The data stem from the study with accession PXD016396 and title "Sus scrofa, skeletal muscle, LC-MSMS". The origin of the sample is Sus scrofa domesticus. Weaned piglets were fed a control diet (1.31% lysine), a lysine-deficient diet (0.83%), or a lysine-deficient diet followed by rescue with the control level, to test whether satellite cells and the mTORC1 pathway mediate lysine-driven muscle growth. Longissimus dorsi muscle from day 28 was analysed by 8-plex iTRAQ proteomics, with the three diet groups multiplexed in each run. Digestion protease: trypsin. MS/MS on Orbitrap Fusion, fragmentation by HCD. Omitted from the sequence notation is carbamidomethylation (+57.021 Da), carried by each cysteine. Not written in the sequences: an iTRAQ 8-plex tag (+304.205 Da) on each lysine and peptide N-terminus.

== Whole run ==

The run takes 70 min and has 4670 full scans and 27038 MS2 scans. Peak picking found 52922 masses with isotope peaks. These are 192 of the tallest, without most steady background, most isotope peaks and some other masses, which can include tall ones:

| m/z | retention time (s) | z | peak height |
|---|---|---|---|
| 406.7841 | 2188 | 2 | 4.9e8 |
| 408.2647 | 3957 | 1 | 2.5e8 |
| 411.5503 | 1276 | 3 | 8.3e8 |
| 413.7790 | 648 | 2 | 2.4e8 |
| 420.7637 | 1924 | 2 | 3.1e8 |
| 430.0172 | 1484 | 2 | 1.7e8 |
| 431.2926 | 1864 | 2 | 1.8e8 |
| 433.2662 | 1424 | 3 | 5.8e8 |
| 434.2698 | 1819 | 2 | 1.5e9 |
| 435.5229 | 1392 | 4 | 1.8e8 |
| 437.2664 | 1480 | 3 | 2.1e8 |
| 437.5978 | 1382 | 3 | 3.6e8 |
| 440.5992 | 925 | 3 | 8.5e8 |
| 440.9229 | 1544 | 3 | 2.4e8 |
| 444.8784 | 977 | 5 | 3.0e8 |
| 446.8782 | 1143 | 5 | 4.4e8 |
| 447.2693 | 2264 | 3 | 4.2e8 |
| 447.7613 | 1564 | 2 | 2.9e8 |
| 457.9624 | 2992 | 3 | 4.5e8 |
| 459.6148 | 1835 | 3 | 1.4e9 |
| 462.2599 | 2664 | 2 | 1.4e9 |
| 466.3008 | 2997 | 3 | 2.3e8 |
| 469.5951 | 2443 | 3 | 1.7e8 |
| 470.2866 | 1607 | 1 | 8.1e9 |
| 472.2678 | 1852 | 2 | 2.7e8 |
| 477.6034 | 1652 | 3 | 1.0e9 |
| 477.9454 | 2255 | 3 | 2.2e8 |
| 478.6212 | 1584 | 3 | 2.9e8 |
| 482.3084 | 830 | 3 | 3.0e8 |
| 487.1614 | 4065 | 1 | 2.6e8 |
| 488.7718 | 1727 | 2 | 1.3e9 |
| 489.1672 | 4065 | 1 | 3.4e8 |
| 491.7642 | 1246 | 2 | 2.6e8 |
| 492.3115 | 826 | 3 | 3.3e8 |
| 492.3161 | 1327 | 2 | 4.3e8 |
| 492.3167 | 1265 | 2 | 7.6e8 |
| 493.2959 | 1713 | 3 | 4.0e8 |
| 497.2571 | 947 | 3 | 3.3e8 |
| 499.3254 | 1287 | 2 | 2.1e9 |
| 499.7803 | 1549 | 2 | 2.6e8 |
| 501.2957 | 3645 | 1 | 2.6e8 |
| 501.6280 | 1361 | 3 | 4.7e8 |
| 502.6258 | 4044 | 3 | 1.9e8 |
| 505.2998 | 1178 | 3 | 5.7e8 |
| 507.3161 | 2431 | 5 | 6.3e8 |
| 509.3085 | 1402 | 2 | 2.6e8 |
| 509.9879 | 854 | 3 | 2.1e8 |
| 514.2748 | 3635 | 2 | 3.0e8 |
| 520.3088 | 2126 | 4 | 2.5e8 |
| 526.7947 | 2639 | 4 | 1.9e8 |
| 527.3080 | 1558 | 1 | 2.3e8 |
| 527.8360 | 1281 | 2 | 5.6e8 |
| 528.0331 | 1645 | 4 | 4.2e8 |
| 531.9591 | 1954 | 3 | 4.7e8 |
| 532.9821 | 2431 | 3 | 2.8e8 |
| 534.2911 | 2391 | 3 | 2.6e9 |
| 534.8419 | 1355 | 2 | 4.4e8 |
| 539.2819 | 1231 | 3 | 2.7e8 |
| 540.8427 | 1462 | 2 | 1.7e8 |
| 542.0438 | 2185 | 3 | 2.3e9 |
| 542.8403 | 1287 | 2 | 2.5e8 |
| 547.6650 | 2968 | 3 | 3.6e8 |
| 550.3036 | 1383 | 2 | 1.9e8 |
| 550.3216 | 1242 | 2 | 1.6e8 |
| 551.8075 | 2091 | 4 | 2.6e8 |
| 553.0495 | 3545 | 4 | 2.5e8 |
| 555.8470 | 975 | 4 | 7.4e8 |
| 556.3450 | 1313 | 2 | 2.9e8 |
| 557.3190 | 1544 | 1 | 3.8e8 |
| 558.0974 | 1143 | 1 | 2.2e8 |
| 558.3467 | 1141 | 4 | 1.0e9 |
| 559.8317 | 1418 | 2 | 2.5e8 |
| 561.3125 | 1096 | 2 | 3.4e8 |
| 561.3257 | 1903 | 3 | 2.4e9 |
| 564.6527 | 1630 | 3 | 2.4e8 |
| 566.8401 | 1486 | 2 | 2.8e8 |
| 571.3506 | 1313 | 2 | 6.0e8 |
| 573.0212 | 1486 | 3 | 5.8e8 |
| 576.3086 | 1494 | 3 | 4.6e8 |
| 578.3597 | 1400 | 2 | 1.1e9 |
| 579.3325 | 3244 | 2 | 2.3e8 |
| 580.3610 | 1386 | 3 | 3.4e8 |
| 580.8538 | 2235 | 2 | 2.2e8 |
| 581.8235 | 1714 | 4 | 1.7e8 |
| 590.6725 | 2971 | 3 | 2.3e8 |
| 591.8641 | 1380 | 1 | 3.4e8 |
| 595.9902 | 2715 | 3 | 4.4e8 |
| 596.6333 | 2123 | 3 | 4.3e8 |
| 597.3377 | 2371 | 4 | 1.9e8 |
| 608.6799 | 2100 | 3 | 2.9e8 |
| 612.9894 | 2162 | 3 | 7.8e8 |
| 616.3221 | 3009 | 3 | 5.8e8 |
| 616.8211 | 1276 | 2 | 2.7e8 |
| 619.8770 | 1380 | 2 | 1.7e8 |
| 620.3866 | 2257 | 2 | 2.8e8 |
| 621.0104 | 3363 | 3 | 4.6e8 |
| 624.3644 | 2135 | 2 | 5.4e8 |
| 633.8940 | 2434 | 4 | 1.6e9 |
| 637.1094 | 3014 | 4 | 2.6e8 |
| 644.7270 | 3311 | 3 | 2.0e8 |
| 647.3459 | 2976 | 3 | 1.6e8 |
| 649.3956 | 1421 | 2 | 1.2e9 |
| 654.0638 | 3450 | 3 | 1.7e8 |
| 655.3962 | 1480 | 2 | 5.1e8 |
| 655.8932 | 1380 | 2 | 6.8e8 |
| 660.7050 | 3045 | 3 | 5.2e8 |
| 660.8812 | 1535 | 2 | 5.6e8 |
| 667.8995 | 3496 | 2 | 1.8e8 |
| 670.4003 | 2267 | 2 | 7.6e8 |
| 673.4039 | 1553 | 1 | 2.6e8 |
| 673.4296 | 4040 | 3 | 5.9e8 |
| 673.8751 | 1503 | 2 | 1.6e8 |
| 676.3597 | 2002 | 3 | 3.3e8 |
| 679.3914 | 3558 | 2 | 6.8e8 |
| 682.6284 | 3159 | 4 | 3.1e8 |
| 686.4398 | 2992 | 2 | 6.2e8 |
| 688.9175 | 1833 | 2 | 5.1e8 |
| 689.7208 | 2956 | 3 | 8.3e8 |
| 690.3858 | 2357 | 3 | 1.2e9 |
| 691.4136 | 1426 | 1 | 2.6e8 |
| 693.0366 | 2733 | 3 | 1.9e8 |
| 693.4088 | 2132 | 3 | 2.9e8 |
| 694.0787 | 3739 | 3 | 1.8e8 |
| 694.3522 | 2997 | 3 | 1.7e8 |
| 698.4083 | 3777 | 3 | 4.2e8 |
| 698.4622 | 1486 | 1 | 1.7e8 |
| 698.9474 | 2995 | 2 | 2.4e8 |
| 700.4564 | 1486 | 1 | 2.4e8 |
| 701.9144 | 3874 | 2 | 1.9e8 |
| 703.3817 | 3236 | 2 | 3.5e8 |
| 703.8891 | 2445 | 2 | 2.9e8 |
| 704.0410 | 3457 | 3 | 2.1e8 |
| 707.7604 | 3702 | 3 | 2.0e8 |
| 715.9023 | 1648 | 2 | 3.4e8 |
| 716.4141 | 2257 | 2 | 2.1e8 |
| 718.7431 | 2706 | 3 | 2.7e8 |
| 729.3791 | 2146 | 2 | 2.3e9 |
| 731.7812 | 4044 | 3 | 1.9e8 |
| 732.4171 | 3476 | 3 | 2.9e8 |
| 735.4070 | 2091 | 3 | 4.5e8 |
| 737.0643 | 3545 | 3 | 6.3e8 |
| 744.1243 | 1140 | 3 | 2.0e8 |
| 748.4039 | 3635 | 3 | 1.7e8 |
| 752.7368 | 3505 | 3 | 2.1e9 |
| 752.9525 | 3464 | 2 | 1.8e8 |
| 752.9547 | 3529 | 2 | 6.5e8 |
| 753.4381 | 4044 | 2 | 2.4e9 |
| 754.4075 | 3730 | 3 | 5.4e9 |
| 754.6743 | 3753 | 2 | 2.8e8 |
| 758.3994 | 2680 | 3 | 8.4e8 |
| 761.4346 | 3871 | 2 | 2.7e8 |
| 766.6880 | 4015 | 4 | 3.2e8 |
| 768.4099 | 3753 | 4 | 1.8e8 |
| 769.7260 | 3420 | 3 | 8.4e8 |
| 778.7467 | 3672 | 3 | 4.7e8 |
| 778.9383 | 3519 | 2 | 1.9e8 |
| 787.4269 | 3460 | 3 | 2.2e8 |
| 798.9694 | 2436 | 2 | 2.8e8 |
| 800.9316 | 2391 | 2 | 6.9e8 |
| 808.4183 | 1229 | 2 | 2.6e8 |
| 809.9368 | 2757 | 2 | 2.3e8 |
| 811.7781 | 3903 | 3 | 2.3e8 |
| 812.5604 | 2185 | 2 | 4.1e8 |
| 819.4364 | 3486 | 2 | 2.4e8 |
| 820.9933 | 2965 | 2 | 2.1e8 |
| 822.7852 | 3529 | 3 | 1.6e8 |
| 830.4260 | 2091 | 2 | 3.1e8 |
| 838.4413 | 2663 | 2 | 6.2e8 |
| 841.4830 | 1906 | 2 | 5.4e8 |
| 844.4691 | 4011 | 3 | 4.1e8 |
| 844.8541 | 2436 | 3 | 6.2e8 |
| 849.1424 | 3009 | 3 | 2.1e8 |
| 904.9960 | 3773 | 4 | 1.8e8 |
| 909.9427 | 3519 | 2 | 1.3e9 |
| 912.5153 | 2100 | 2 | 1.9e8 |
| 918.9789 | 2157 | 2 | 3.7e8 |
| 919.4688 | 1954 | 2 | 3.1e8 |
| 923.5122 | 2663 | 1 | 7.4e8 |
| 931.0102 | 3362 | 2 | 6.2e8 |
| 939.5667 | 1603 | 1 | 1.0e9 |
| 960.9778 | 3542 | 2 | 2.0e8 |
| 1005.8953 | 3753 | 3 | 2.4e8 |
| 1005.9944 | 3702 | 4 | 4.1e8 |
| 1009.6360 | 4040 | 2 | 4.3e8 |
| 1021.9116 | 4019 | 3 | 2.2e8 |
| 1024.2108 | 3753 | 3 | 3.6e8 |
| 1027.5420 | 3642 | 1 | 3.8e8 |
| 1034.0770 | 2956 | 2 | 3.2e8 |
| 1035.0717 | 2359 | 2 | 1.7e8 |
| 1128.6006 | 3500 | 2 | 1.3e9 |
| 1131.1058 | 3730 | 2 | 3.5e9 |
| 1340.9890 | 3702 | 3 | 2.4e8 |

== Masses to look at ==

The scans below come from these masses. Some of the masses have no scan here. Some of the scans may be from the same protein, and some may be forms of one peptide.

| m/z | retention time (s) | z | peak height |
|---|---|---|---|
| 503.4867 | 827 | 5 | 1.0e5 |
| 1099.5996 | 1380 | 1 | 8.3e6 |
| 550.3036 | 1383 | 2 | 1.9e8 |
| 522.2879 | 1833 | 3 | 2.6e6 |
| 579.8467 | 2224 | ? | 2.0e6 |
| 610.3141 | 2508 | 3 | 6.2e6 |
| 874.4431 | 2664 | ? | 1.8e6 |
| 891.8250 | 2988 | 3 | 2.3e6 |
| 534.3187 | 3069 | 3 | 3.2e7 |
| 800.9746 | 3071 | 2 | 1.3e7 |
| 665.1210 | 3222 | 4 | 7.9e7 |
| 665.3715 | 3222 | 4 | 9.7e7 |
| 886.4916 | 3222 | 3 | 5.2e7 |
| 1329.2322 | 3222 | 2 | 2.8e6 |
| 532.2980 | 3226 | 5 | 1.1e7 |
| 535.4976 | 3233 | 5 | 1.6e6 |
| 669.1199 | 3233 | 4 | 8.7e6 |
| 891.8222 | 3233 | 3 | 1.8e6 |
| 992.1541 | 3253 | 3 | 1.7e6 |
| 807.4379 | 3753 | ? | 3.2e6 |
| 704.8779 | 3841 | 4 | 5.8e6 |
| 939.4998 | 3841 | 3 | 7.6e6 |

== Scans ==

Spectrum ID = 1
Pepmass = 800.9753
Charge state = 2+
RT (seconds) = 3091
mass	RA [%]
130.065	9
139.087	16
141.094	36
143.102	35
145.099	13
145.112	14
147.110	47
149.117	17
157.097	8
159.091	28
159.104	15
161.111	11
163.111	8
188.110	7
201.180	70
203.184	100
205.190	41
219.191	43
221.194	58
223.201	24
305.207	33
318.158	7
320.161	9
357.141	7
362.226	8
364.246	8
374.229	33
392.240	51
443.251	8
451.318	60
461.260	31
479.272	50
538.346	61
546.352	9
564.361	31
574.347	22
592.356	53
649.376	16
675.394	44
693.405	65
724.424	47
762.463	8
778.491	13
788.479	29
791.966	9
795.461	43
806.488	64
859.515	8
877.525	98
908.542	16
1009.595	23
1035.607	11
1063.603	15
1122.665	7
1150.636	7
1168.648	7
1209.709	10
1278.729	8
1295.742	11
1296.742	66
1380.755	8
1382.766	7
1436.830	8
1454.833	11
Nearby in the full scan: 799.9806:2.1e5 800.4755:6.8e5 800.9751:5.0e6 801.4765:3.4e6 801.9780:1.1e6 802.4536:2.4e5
ID: SSITLAWSK - 90%
Protein: Titin (A0A480SN35)
Annotated peaks:
imm W	159.091
a1	364.246
b1	392.240
y1	451.318
b2-18	461.260
b2	479.272
y2	538.346
a3	564.361
b3-18	574.347
b3	592.356
b4-18	675.394
b4	693.405
y3	724.424
a5	778.491
b5-18	788.479
parent-18^2	791.966
y4	795.461
b5	806.488
b6-18	859.515
b6	877.525
y5	908.542
y6	1009.595
a7	1035.607
b7	1063.603
y7	1122.665
b8	1150.636
y8	1209.709

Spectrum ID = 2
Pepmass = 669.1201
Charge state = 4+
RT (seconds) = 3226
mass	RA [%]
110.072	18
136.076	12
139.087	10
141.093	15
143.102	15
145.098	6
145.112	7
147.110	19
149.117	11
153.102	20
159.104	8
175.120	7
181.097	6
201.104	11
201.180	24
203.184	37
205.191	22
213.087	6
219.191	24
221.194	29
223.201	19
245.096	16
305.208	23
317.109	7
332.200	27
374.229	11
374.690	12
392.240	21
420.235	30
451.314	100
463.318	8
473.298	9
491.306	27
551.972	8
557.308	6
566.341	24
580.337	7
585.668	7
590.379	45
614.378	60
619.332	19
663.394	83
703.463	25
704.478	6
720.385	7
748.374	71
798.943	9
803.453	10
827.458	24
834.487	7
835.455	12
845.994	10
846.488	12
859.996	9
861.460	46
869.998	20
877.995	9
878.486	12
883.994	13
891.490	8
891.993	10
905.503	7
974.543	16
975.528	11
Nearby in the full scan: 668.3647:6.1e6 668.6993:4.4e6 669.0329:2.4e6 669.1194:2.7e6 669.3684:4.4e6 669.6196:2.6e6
ID: SVVLMSHLGRPDGIPM(+15.99)PDK - 85%; else SVVLM(+15.99)SHLGRPDGIPMPDK - 10%
Protein: Phosphoglycerate kinase 1 (PGK1, Q7SIB7)
Annotated peaks for the first candidate:
imm H	110.072
y3^2	332.200
b1	392.240
y1	451.314
a2	463.318
b2-18	473.298
b2	491.306
b13^3	551.972
y2	566.341
b3	590.379
y3	663.394
b4	703.463
b12^2	798.943
b13^2	827.458
b14^2	883.994

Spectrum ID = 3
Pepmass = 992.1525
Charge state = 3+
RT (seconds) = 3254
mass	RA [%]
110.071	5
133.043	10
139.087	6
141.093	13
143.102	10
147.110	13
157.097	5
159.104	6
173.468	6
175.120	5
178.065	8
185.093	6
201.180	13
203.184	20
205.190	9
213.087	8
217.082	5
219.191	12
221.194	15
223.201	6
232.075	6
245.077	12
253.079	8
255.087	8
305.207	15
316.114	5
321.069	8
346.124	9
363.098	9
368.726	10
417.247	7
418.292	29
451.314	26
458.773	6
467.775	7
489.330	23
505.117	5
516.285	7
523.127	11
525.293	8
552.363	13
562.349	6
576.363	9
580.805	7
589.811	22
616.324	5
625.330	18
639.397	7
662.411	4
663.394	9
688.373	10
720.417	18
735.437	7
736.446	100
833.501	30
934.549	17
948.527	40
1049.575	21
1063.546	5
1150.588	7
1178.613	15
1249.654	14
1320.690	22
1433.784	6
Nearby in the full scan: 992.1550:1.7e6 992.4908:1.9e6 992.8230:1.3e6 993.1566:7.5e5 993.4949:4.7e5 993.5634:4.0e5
ID: LASSGLTDEAALACCSDPDPSTK - 99%
Protein: Lactoylglutathione lyase (GLO1, A0A0B8RTN5)
Annotated peaks:
imm C(cam)	133.043
int PS-28	157.097
int PS	185.093
int DP	213.087
int TD	217.082
int AC	232.075
int DE	245.077
int DEA	316.114
int CC	321.069
int TDE	346.124
int CSD	363.098
y4^2	368.726
b1	418.292
y1	451.314
b2	489.330
int CCSD	523.127
y2	552.363
b3	576.363
y3	639.397
b4	663.394
b5	720.417
y4	736.446
b6	833.501
b7	934.549
y6	948.527
b8	1049.575
y7	1063.546
y8	1150.588
b9	1178.613
b10	1249.654
b11	1320.690
b12	1433.784

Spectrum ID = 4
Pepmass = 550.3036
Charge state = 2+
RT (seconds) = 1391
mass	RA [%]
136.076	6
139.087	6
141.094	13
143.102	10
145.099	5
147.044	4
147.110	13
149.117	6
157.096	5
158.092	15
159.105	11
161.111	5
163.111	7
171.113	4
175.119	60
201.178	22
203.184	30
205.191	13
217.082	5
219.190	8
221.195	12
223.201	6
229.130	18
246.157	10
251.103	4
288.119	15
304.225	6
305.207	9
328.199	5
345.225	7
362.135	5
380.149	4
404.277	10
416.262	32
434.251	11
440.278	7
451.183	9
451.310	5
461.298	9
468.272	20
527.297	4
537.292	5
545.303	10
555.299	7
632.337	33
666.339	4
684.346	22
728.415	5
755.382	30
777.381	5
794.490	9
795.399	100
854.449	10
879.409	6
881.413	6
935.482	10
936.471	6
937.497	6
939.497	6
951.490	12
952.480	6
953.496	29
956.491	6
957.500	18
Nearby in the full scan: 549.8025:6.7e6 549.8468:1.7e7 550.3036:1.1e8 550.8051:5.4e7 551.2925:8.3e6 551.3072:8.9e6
ID: YSEAVAR - 99%
Protein: Phosphoglycerate kinase 1 (PGK1, Q7SIB7)
Annotated peaks:
imm Y	136.076
y1-17	158.092
y1	175.119
y2-17	229.130
y2	246.157
int SEA	288.119
y3-17	328.199
y3	345.225
y4	416.262
a1	440.278
b1	468.272
y5-18	527.297
b2-18	537.292
y5	545.303
b2	555.299
y6	632.337
b3-18	666.339
b3	684.346
b4	755.382
b5	854.449

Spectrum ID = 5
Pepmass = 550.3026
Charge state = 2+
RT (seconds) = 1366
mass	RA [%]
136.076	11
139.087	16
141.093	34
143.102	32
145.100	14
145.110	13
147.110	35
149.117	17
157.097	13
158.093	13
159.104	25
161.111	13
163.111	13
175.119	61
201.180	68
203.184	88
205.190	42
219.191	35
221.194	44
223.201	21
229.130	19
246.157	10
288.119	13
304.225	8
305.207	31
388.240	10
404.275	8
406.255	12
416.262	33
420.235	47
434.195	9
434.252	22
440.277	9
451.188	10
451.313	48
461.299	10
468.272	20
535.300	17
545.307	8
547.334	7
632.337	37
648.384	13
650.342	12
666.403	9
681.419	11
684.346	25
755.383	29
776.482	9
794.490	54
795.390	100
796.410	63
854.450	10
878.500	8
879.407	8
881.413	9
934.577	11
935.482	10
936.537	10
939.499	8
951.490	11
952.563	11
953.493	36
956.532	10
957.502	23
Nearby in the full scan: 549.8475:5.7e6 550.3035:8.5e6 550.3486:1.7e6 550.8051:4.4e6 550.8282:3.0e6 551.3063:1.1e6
The same precursor as scan 4 and at about the same time. The peaks in common include that scan's b3, b4, b5, y1, y2, y4, y5 and y6.
ID: YSEAVAR - 99%
Protein: Phosphoglycerate kinase 1 (PGK1, Q7SIB7)
Annotated peaks:
imm Y	136.076
y1-17	158.093
y1	175.119
y2-17	229.130
y2	246.157
y4	416.262
a1	440.277
b1	468.272
y5	545.307
y6	632.337
b3	684.346
b4	755.383
b5	854.450

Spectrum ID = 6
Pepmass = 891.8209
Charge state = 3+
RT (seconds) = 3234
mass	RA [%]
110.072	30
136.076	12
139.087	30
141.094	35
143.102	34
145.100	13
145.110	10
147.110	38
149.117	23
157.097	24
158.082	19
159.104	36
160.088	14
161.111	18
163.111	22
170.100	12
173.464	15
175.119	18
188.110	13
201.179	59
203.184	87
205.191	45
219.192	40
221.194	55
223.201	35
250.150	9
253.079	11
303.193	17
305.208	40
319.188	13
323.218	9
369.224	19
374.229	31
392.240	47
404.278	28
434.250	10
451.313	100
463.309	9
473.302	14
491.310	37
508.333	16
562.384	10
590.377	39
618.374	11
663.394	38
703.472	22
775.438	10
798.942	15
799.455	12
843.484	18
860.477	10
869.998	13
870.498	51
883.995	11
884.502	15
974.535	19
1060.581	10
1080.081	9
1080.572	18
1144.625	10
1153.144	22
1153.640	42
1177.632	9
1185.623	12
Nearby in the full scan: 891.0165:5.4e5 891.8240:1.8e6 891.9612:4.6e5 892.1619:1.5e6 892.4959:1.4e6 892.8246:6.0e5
Same neutral mass as scan 2, in a different charge state and at about the same time. Shared peaks include that scan's b1, b2, b3, b4, b12^2, b14^2, y1 and y3.
ID: SVVLMSHLGRPDGIPM(+15.99)PDK - 90%
Protein: Phosphoglycerate kinase 1 (PGK1, Q7SIB7)
Annotated peaks:
imm H	110.072
intact tag	305.208
b1	392.240
y1	451.313
a2	463.309
b2-18	473.302
b2	491.310
a3	562.384
b3	590.377
y3	663.394
b4	703.472
b12^2	798.942
y5-64	843.484
b14^2	883.995
b14^2+i	884.502

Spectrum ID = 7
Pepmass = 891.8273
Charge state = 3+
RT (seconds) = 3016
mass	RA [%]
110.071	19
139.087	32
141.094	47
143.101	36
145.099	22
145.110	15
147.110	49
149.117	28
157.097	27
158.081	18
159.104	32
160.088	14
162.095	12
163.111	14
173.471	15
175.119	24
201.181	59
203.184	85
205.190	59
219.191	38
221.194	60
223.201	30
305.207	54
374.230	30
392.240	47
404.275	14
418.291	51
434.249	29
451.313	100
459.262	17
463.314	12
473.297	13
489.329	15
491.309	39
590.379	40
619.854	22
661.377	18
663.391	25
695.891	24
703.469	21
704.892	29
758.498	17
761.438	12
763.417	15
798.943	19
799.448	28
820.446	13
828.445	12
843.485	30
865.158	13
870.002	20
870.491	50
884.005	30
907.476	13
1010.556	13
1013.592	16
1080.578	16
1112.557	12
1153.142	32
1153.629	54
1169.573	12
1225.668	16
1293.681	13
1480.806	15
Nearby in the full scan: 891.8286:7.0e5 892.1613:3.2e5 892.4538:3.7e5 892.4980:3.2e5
Same neutral mass as scan 2, at another charge, but 3 min earlier. The peaks in common include that scan's b1, b2, b3, b4, b12^2, b14^2, y1 and y3.
ID: SVVLMSHLGRPDGIPM(+15.99)PDK - 90%
Protein: Phosphoglycerate kinase 1 (PGK1, Q7SIB7)
Annotated peaks:
imm H	110.071
intact tag	305.207
b1	392.240
y1	451.313
a2	463.314
b2-18	473.297
b2	491.309
b3	590.379
y3	663.391
b4	703.469
b12^2	798.943
b12^2+i	799.448
y5-64	843.485
parent-64^3	870.491
b14^2	884.005
y5	907.476
y9-64	1225.668

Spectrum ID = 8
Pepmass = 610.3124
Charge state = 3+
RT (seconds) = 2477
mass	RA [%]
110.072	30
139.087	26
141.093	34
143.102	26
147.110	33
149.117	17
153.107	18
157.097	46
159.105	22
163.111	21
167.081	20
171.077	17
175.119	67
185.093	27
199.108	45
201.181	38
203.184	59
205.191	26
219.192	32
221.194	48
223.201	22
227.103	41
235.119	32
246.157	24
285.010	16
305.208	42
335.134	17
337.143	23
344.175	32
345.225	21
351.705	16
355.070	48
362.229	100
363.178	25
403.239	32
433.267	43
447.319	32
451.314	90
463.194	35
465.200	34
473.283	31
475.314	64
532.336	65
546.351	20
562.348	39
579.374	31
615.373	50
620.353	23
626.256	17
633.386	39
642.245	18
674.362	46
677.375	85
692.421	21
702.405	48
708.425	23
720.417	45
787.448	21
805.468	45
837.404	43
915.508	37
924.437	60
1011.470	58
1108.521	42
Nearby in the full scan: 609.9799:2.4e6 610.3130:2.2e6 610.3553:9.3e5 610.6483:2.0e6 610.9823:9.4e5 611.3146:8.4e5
ID: no peptide assigned

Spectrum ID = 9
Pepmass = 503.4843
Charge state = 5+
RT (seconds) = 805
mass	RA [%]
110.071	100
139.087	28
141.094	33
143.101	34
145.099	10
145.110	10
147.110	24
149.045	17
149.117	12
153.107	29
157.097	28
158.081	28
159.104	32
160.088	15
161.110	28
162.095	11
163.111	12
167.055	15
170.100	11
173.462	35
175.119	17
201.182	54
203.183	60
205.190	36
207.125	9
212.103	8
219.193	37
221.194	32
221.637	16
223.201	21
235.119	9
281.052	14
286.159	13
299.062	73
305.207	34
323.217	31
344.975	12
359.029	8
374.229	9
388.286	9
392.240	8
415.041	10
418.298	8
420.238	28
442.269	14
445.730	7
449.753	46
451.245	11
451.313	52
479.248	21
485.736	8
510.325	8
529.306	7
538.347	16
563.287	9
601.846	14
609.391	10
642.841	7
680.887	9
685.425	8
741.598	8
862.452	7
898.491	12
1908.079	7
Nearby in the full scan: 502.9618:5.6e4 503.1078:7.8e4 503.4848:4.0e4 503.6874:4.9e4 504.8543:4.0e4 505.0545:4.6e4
ID: unidentified

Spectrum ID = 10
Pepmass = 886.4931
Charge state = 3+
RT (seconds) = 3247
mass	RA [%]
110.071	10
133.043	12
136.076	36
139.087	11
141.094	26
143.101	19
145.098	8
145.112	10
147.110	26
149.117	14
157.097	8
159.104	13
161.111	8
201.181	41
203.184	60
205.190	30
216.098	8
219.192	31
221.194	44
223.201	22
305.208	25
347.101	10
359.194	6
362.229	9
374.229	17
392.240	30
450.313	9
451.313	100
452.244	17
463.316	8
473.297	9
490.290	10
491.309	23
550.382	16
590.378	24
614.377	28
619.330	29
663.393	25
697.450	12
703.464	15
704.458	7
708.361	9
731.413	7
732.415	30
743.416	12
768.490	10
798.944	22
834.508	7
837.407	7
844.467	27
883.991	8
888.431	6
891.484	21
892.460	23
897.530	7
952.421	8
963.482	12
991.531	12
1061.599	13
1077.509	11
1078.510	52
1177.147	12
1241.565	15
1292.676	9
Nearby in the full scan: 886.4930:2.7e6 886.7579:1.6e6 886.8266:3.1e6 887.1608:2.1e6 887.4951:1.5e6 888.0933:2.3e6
Compared with scan 6, the neutral mass is about 15.98 Da lighter. Shared peaks include scan 6's b1, b2, b3, b4, b12^2, b14^2, y1 and y3.
ID: SVVLMSHLGRPDGIPMPDK - 99%
Protein: Phosphoglycerate kinase 1 (PGK1, Q7SIB7)
Annotated peaks:
imm H	110.071
intact tag	305.208
b1	392.240
y1	451.313
a2	463.316
b2-18	473.297
b2	491.309
b3	590.378
y3	663.393
b4	703.464
b11-18^2	732.415
b12^2	798.944
b5	834.508
b14^2	883.991
y5	891.484
y7	1061.599

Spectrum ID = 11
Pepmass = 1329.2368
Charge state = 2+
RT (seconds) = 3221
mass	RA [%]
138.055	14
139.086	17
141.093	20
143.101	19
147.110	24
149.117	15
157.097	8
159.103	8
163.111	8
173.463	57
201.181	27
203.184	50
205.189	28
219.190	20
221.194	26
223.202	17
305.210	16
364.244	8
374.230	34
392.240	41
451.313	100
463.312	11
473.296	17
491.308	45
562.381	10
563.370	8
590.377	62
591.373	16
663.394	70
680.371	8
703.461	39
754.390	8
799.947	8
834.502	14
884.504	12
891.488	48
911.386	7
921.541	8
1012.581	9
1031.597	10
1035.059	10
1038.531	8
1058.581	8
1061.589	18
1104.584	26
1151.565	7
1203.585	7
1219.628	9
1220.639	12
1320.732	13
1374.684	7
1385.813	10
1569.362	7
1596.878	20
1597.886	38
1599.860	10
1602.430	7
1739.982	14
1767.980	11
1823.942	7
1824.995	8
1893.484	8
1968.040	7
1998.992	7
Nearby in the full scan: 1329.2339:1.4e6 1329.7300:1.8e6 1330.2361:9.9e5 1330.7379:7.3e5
The same neutral mass as scan 10, in a different charge state and at about the same time. Shared peaks include that scan's b2, b3, b4, b5, y1, y3, y5 and y7.
ID: SVVLMSHLGRPDGIPMPDK - 99%
Protein: Phosphoglycerate kinase 1 (PGK1, Q7SIB7)
Annotated peaks:
intact tag	305.210
a1	364.244
b1	392.240
y1	451.313
a2	463.312
b2-18	473.296
b2	491.308
a3	562.381
b3	590.377
y3	663.394
b4	703.461
b5	834.502
y5	891.488
b6	921.541
b7	1058.581
y7	1061.589
parent-17^2	1320.732
b12	1596.878
b12+i	1597.886
y12	1599.860
y14	1823.942

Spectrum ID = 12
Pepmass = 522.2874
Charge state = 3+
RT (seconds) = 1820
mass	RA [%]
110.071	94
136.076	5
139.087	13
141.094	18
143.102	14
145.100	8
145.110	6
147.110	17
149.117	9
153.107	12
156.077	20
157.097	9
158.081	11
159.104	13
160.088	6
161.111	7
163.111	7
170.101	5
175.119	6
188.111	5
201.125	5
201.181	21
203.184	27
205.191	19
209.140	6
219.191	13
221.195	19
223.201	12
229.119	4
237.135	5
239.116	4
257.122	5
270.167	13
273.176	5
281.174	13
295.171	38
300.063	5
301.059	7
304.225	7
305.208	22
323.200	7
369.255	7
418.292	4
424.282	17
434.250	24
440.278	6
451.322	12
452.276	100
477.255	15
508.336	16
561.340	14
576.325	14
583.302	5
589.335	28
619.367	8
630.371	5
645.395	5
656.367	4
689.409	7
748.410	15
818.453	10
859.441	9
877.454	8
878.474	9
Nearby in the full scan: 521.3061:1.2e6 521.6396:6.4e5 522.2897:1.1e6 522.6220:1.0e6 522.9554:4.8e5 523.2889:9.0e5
ID: FHVEEE(-18.01)GK - 60%; else FHVEE(-18.01)EGK - 25%; else something unlisted - 15%
Protein: Phosphoglycerate kinase 1 (PGK1, Q7SIB7) (or a close relative)
Annotated peaks for the first candidate:
imm H	110.071
int HV-28	209.140
int VE	229.119
int HV	237.135
b2^2	295.171
intact tag	305.208
a1	424.282
b1	452.276
y2	508.336
a2	561.340
b2	589.335
y3	619.367
y4	748.410
y5-18	859.441
y5	877.454

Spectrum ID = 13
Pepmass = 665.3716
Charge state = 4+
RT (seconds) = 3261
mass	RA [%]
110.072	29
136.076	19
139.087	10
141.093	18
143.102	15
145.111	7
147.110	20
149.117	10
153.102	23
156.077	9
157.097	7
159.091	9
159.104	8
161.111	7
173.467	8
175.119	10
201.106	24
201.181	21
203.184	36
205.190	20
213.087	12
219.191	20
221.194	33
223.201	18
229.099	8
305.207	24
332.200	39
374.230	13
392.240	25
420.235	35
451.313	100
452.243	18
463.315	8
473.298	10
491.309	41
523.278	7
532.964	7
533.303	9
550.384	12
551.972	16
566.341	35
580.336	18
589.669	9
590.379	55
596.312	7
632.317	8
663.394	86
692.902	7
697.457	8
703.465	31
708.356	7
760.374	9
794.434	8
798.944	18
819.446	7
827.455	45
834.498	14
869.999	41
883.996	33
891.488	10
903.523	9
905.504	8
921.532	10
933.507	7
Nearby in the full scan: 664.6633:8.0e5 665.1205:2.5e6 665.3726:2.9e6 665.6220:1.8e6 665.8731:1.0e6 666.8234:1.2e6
ID: SVVLMSHLGRPDGIPMPDK via the M+1 peak - 99%
Protein: Phosphoglycerate kinase 1 (PGK1, Q7SIB7)
Annotated peaks:
imm H	110.072
int PM-28	201.106
int PD	213.087
int PM	229.099
y3^2	332.200
b1	392.240
y1	451.313
a2	463.315
b2-18	473.298
b2	491.309
b12^3	532.964
b12^3+i	533.303
b13^3	551.972
y2	566.341
b14^3	589.669
b3	590.379
y3	663.394
b10^2	692.902
b4	703.465
y4	794.434
b12^2	798.944
b13^2	827.455
b5	834.498
b14^2	883.996
y5	891.488
b6-18	903.523
b6	921.532

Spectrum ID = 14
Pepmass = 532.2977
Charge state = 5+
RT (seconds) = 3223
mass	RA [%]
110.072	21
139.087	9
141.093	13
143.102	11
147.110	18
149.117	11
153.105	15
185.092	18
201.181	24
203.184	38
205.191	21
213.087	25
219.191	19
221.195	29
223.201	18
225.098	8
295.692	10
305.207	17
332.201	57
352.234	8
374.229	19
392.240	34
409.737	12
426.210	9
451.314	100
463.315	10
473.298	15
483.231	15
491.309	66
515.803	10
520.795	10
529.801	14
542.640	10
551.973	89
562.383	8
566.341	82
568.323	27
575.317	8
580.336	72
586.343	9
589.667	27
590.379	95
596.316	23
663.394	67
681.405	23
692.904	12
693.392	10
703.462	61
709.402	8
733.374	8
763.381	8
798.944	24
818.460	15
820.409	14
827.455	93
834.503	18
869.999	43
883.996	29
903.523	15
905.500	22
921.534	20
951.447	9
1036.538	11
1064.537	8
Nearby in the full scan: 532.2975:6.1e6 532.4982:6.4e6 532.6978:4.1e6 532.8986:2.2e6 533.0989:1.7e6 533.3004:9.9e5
The same neutral mass as scan 10, in a different charge state and at about the same time. The peaks in common include that scan's b2, b3, b4, b5, b12^2, b14^2, y1 and y3.
ID: SVVLMSHLGRPDGIPMPDK - 99%
Protein: Phosphoglycerate kinase 1 (PGK1, Q7SIB7)
Annotated peaks:
imm H	110.072
int PD-28	185.092
int PD	213.087
int SH	225.098
y3^2	332.201
b1	392.240
int GRPD	426.210
y1	451.314
a2	463.315
b2-18	473.298
b2	491.309
b7-18^2	520.795
b7^2	529.801
b13^3	551.973
a3	562.383
y2	566.341
b8^2	586.343
b14^3	589.667
b3	590.379
y3	663.394
b10^2	692.904
b4	703.462
b12^2	798.944
b13-18^2	818.460
b13^2	827.455
b5	834.503
b14^2	883.996
b6-18	903.523
b6	921.534

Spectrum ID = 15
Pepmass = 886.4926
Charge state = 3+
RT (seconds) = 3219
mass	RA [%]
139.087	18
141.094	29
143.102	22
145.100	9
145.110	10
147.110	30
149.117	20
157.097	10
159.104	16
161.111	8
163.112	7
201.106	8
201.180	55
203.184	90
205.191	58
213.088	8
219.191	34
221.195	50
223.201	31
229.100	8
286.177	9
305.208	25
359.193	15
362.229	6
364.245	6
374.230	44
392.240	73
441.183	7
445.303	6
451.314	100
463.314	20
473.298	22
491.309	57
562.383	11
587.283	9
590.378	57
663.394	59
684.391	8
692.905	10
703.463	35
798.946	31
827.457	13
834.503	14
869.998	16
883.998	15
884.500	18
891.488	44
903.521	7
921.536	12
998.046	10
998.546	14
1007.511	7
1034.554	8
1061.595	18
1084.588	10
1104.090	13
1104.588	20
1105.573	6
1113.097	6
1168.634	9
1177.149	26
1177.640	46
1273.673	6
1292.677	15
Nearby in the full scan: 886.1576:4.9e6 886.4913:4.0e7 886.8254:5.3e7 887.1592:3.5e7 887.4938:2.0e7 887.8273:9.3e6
The same precursor as scan 10 and at about the same time. Recurring here: that scan's b4, b5, b12^2, b14^2, y1, y3, y5 and y7.
ID: SVVLMSHLGRPDGIPMPDK - 99%
Protein: Phosphoglycerate kinase 1 (PGK1, Q7SIB7)
Annotated peaks:
int PM-28	201.106
int PD	213.088
int PM	229.100
a1	364.245
b1	392.240
y1	451.314
a2	463.314
b2-18	473.298
b2	491.309
a3	562.383
b3	590.378
y3	663.394
b10-17^2	684.391
b10^2	692.905
b4	703.463
b12^2	798.946
b13^2	827.457
b5	834.503
b14^2	883.998
b14^2+i	884.500
y5	891.488
b6-18	903.521
b6	921.536
b16^2	998.046
b16^2+i	998.546
y16^2	1034.554
y7	1061.595
b18^2	1104.090
b18^2+i	1104.588
y9	1273.673

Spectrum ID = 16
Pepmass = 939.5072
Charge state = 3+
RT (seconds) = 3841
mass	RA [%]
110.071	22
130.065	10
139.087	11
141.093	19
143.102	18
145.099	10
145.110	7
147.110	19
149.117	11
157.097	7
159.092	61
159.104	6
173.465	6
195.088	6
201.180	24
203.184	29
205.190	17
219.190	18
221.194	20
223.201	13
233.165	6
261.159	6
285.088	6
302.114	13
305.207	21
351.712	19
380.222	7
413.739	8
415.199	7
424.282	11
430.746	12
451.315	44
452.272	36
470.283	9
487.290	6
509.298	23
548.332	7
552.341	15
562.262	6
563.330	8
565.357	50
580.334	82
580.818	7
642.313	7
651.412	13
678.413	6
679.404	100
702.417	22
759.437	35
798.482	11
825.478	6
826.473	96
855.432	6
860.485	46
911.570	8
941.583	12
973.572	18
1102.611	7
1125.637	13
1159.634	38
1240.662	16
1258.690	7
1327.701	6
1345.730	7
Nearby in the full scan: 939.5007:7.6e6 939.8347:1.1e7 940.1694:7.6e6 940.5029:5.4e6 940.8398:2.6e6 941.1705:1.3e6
ID: FGAVFLWDSGSSVGEITGHNK - 90%
Protein: WD repeat-containing protein 1 (WDR1, A0A4X1SGI0)
Annotated peaks:
imm H	110.071
int VG	157.097
imm W	159.092
int GH	195.088
int FL-28	233.165
int FL	261.159
int WD	302.114
y3^2	351.712
y4^2	380.222
int LWD	415.199
a1	424.282
y5^2	430.746
y1	451.315
y6^2	487.290
b2	509.298
y2-17	548.332
a3	552.341
int FLWD	562.262
y2	565.357
b3	580.334
a4	651.412
b4	679.404
y3	702.417
y4	759.437
a5	798.482
b5	826.473
y5	860.485
y6	973.572
y7	1102.611
b7	1125.637
y8	1159.634
b8	1240.662
y9	1258.690
b9	1327.701
y10	1345.730

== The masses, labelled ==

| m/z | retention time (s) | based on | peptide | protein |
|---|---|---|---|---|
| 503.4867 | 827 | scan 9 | not assigned | - |
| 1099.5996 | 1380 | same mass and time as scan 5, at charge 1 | YSEAVAR | PGK1 |
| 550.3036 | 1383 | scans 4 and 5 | YSEAVAR | PGK1 |
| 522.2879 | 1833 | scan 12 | FHVEEE(-18.01)GK (site uncertain) | PGK1 (or a close relative) |
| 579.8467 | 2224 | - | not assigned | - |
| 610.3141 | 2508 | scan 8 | not assigned | - |
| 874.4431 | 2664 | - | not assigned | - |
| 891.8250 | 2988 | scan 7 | SVVLMSHLGRPDGIPM(+15.99)PDK | PGK1 |
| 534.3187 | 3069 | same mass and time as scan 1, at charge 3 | SSITLAWSK | Titin (A0A480SN35) |
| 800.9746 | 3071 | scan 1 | SSITLAWSK | Titin (A0A480SN35) |
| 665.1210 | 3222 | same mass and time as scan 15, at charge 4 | SVVLMSHLGRPDGIPMPDK | PGK1 |
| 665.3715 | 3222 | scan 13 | SVVLMSHLGRPDGIPMPDK via the M+1 peak | PGK1 |
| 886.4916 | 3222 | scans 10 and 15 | SVVLMSHLGRPDGIPMPDK | PGK1 |
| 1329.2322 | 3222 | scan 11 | SVVLMSHLGRPDGIPMPDK | PGK1 |
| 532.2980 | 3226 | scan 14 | SVVLMSHLGRPDGIPMPDK | PGK1 |
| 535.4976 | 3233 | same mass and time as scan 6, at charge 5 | SVVLMSHLGRPDGIPM(+15.99)PDK | PGK1 |
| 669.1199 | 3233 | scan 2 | SVVLMSHLGRPDGIPM(+15.99)PDK (site uncertain) | PGK1 |
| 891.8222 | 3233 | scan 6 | SVVLMSHLGRPDGIPM(+15.99)PDK | PGK1 |
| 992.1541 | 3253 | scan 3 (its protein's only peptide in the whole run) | LASSGLTDEAALACCSDPDPSTK | GLO1 (rests on one peptide) |
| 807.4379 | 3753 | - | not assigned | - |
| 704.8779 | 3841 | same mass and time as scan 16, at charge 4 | FGAVFLWDSGSSVGEITGHNK | WDR1 |
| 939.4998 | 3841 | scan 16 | FGAVFLWDSGSSVGEITGHNK | WDR1 |

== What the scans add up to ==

- Scans 2, 4, 5, 6, 7, 10, 11, 12, 13, 14 and 15: 3 peptides of Phosphoglycerate kinase 1 (PGK1, Q7SIB7). These scans cover residues 57-75, 124-131 and 324-330 of its 417 residues. 1 of the peptides could also come from a close relative.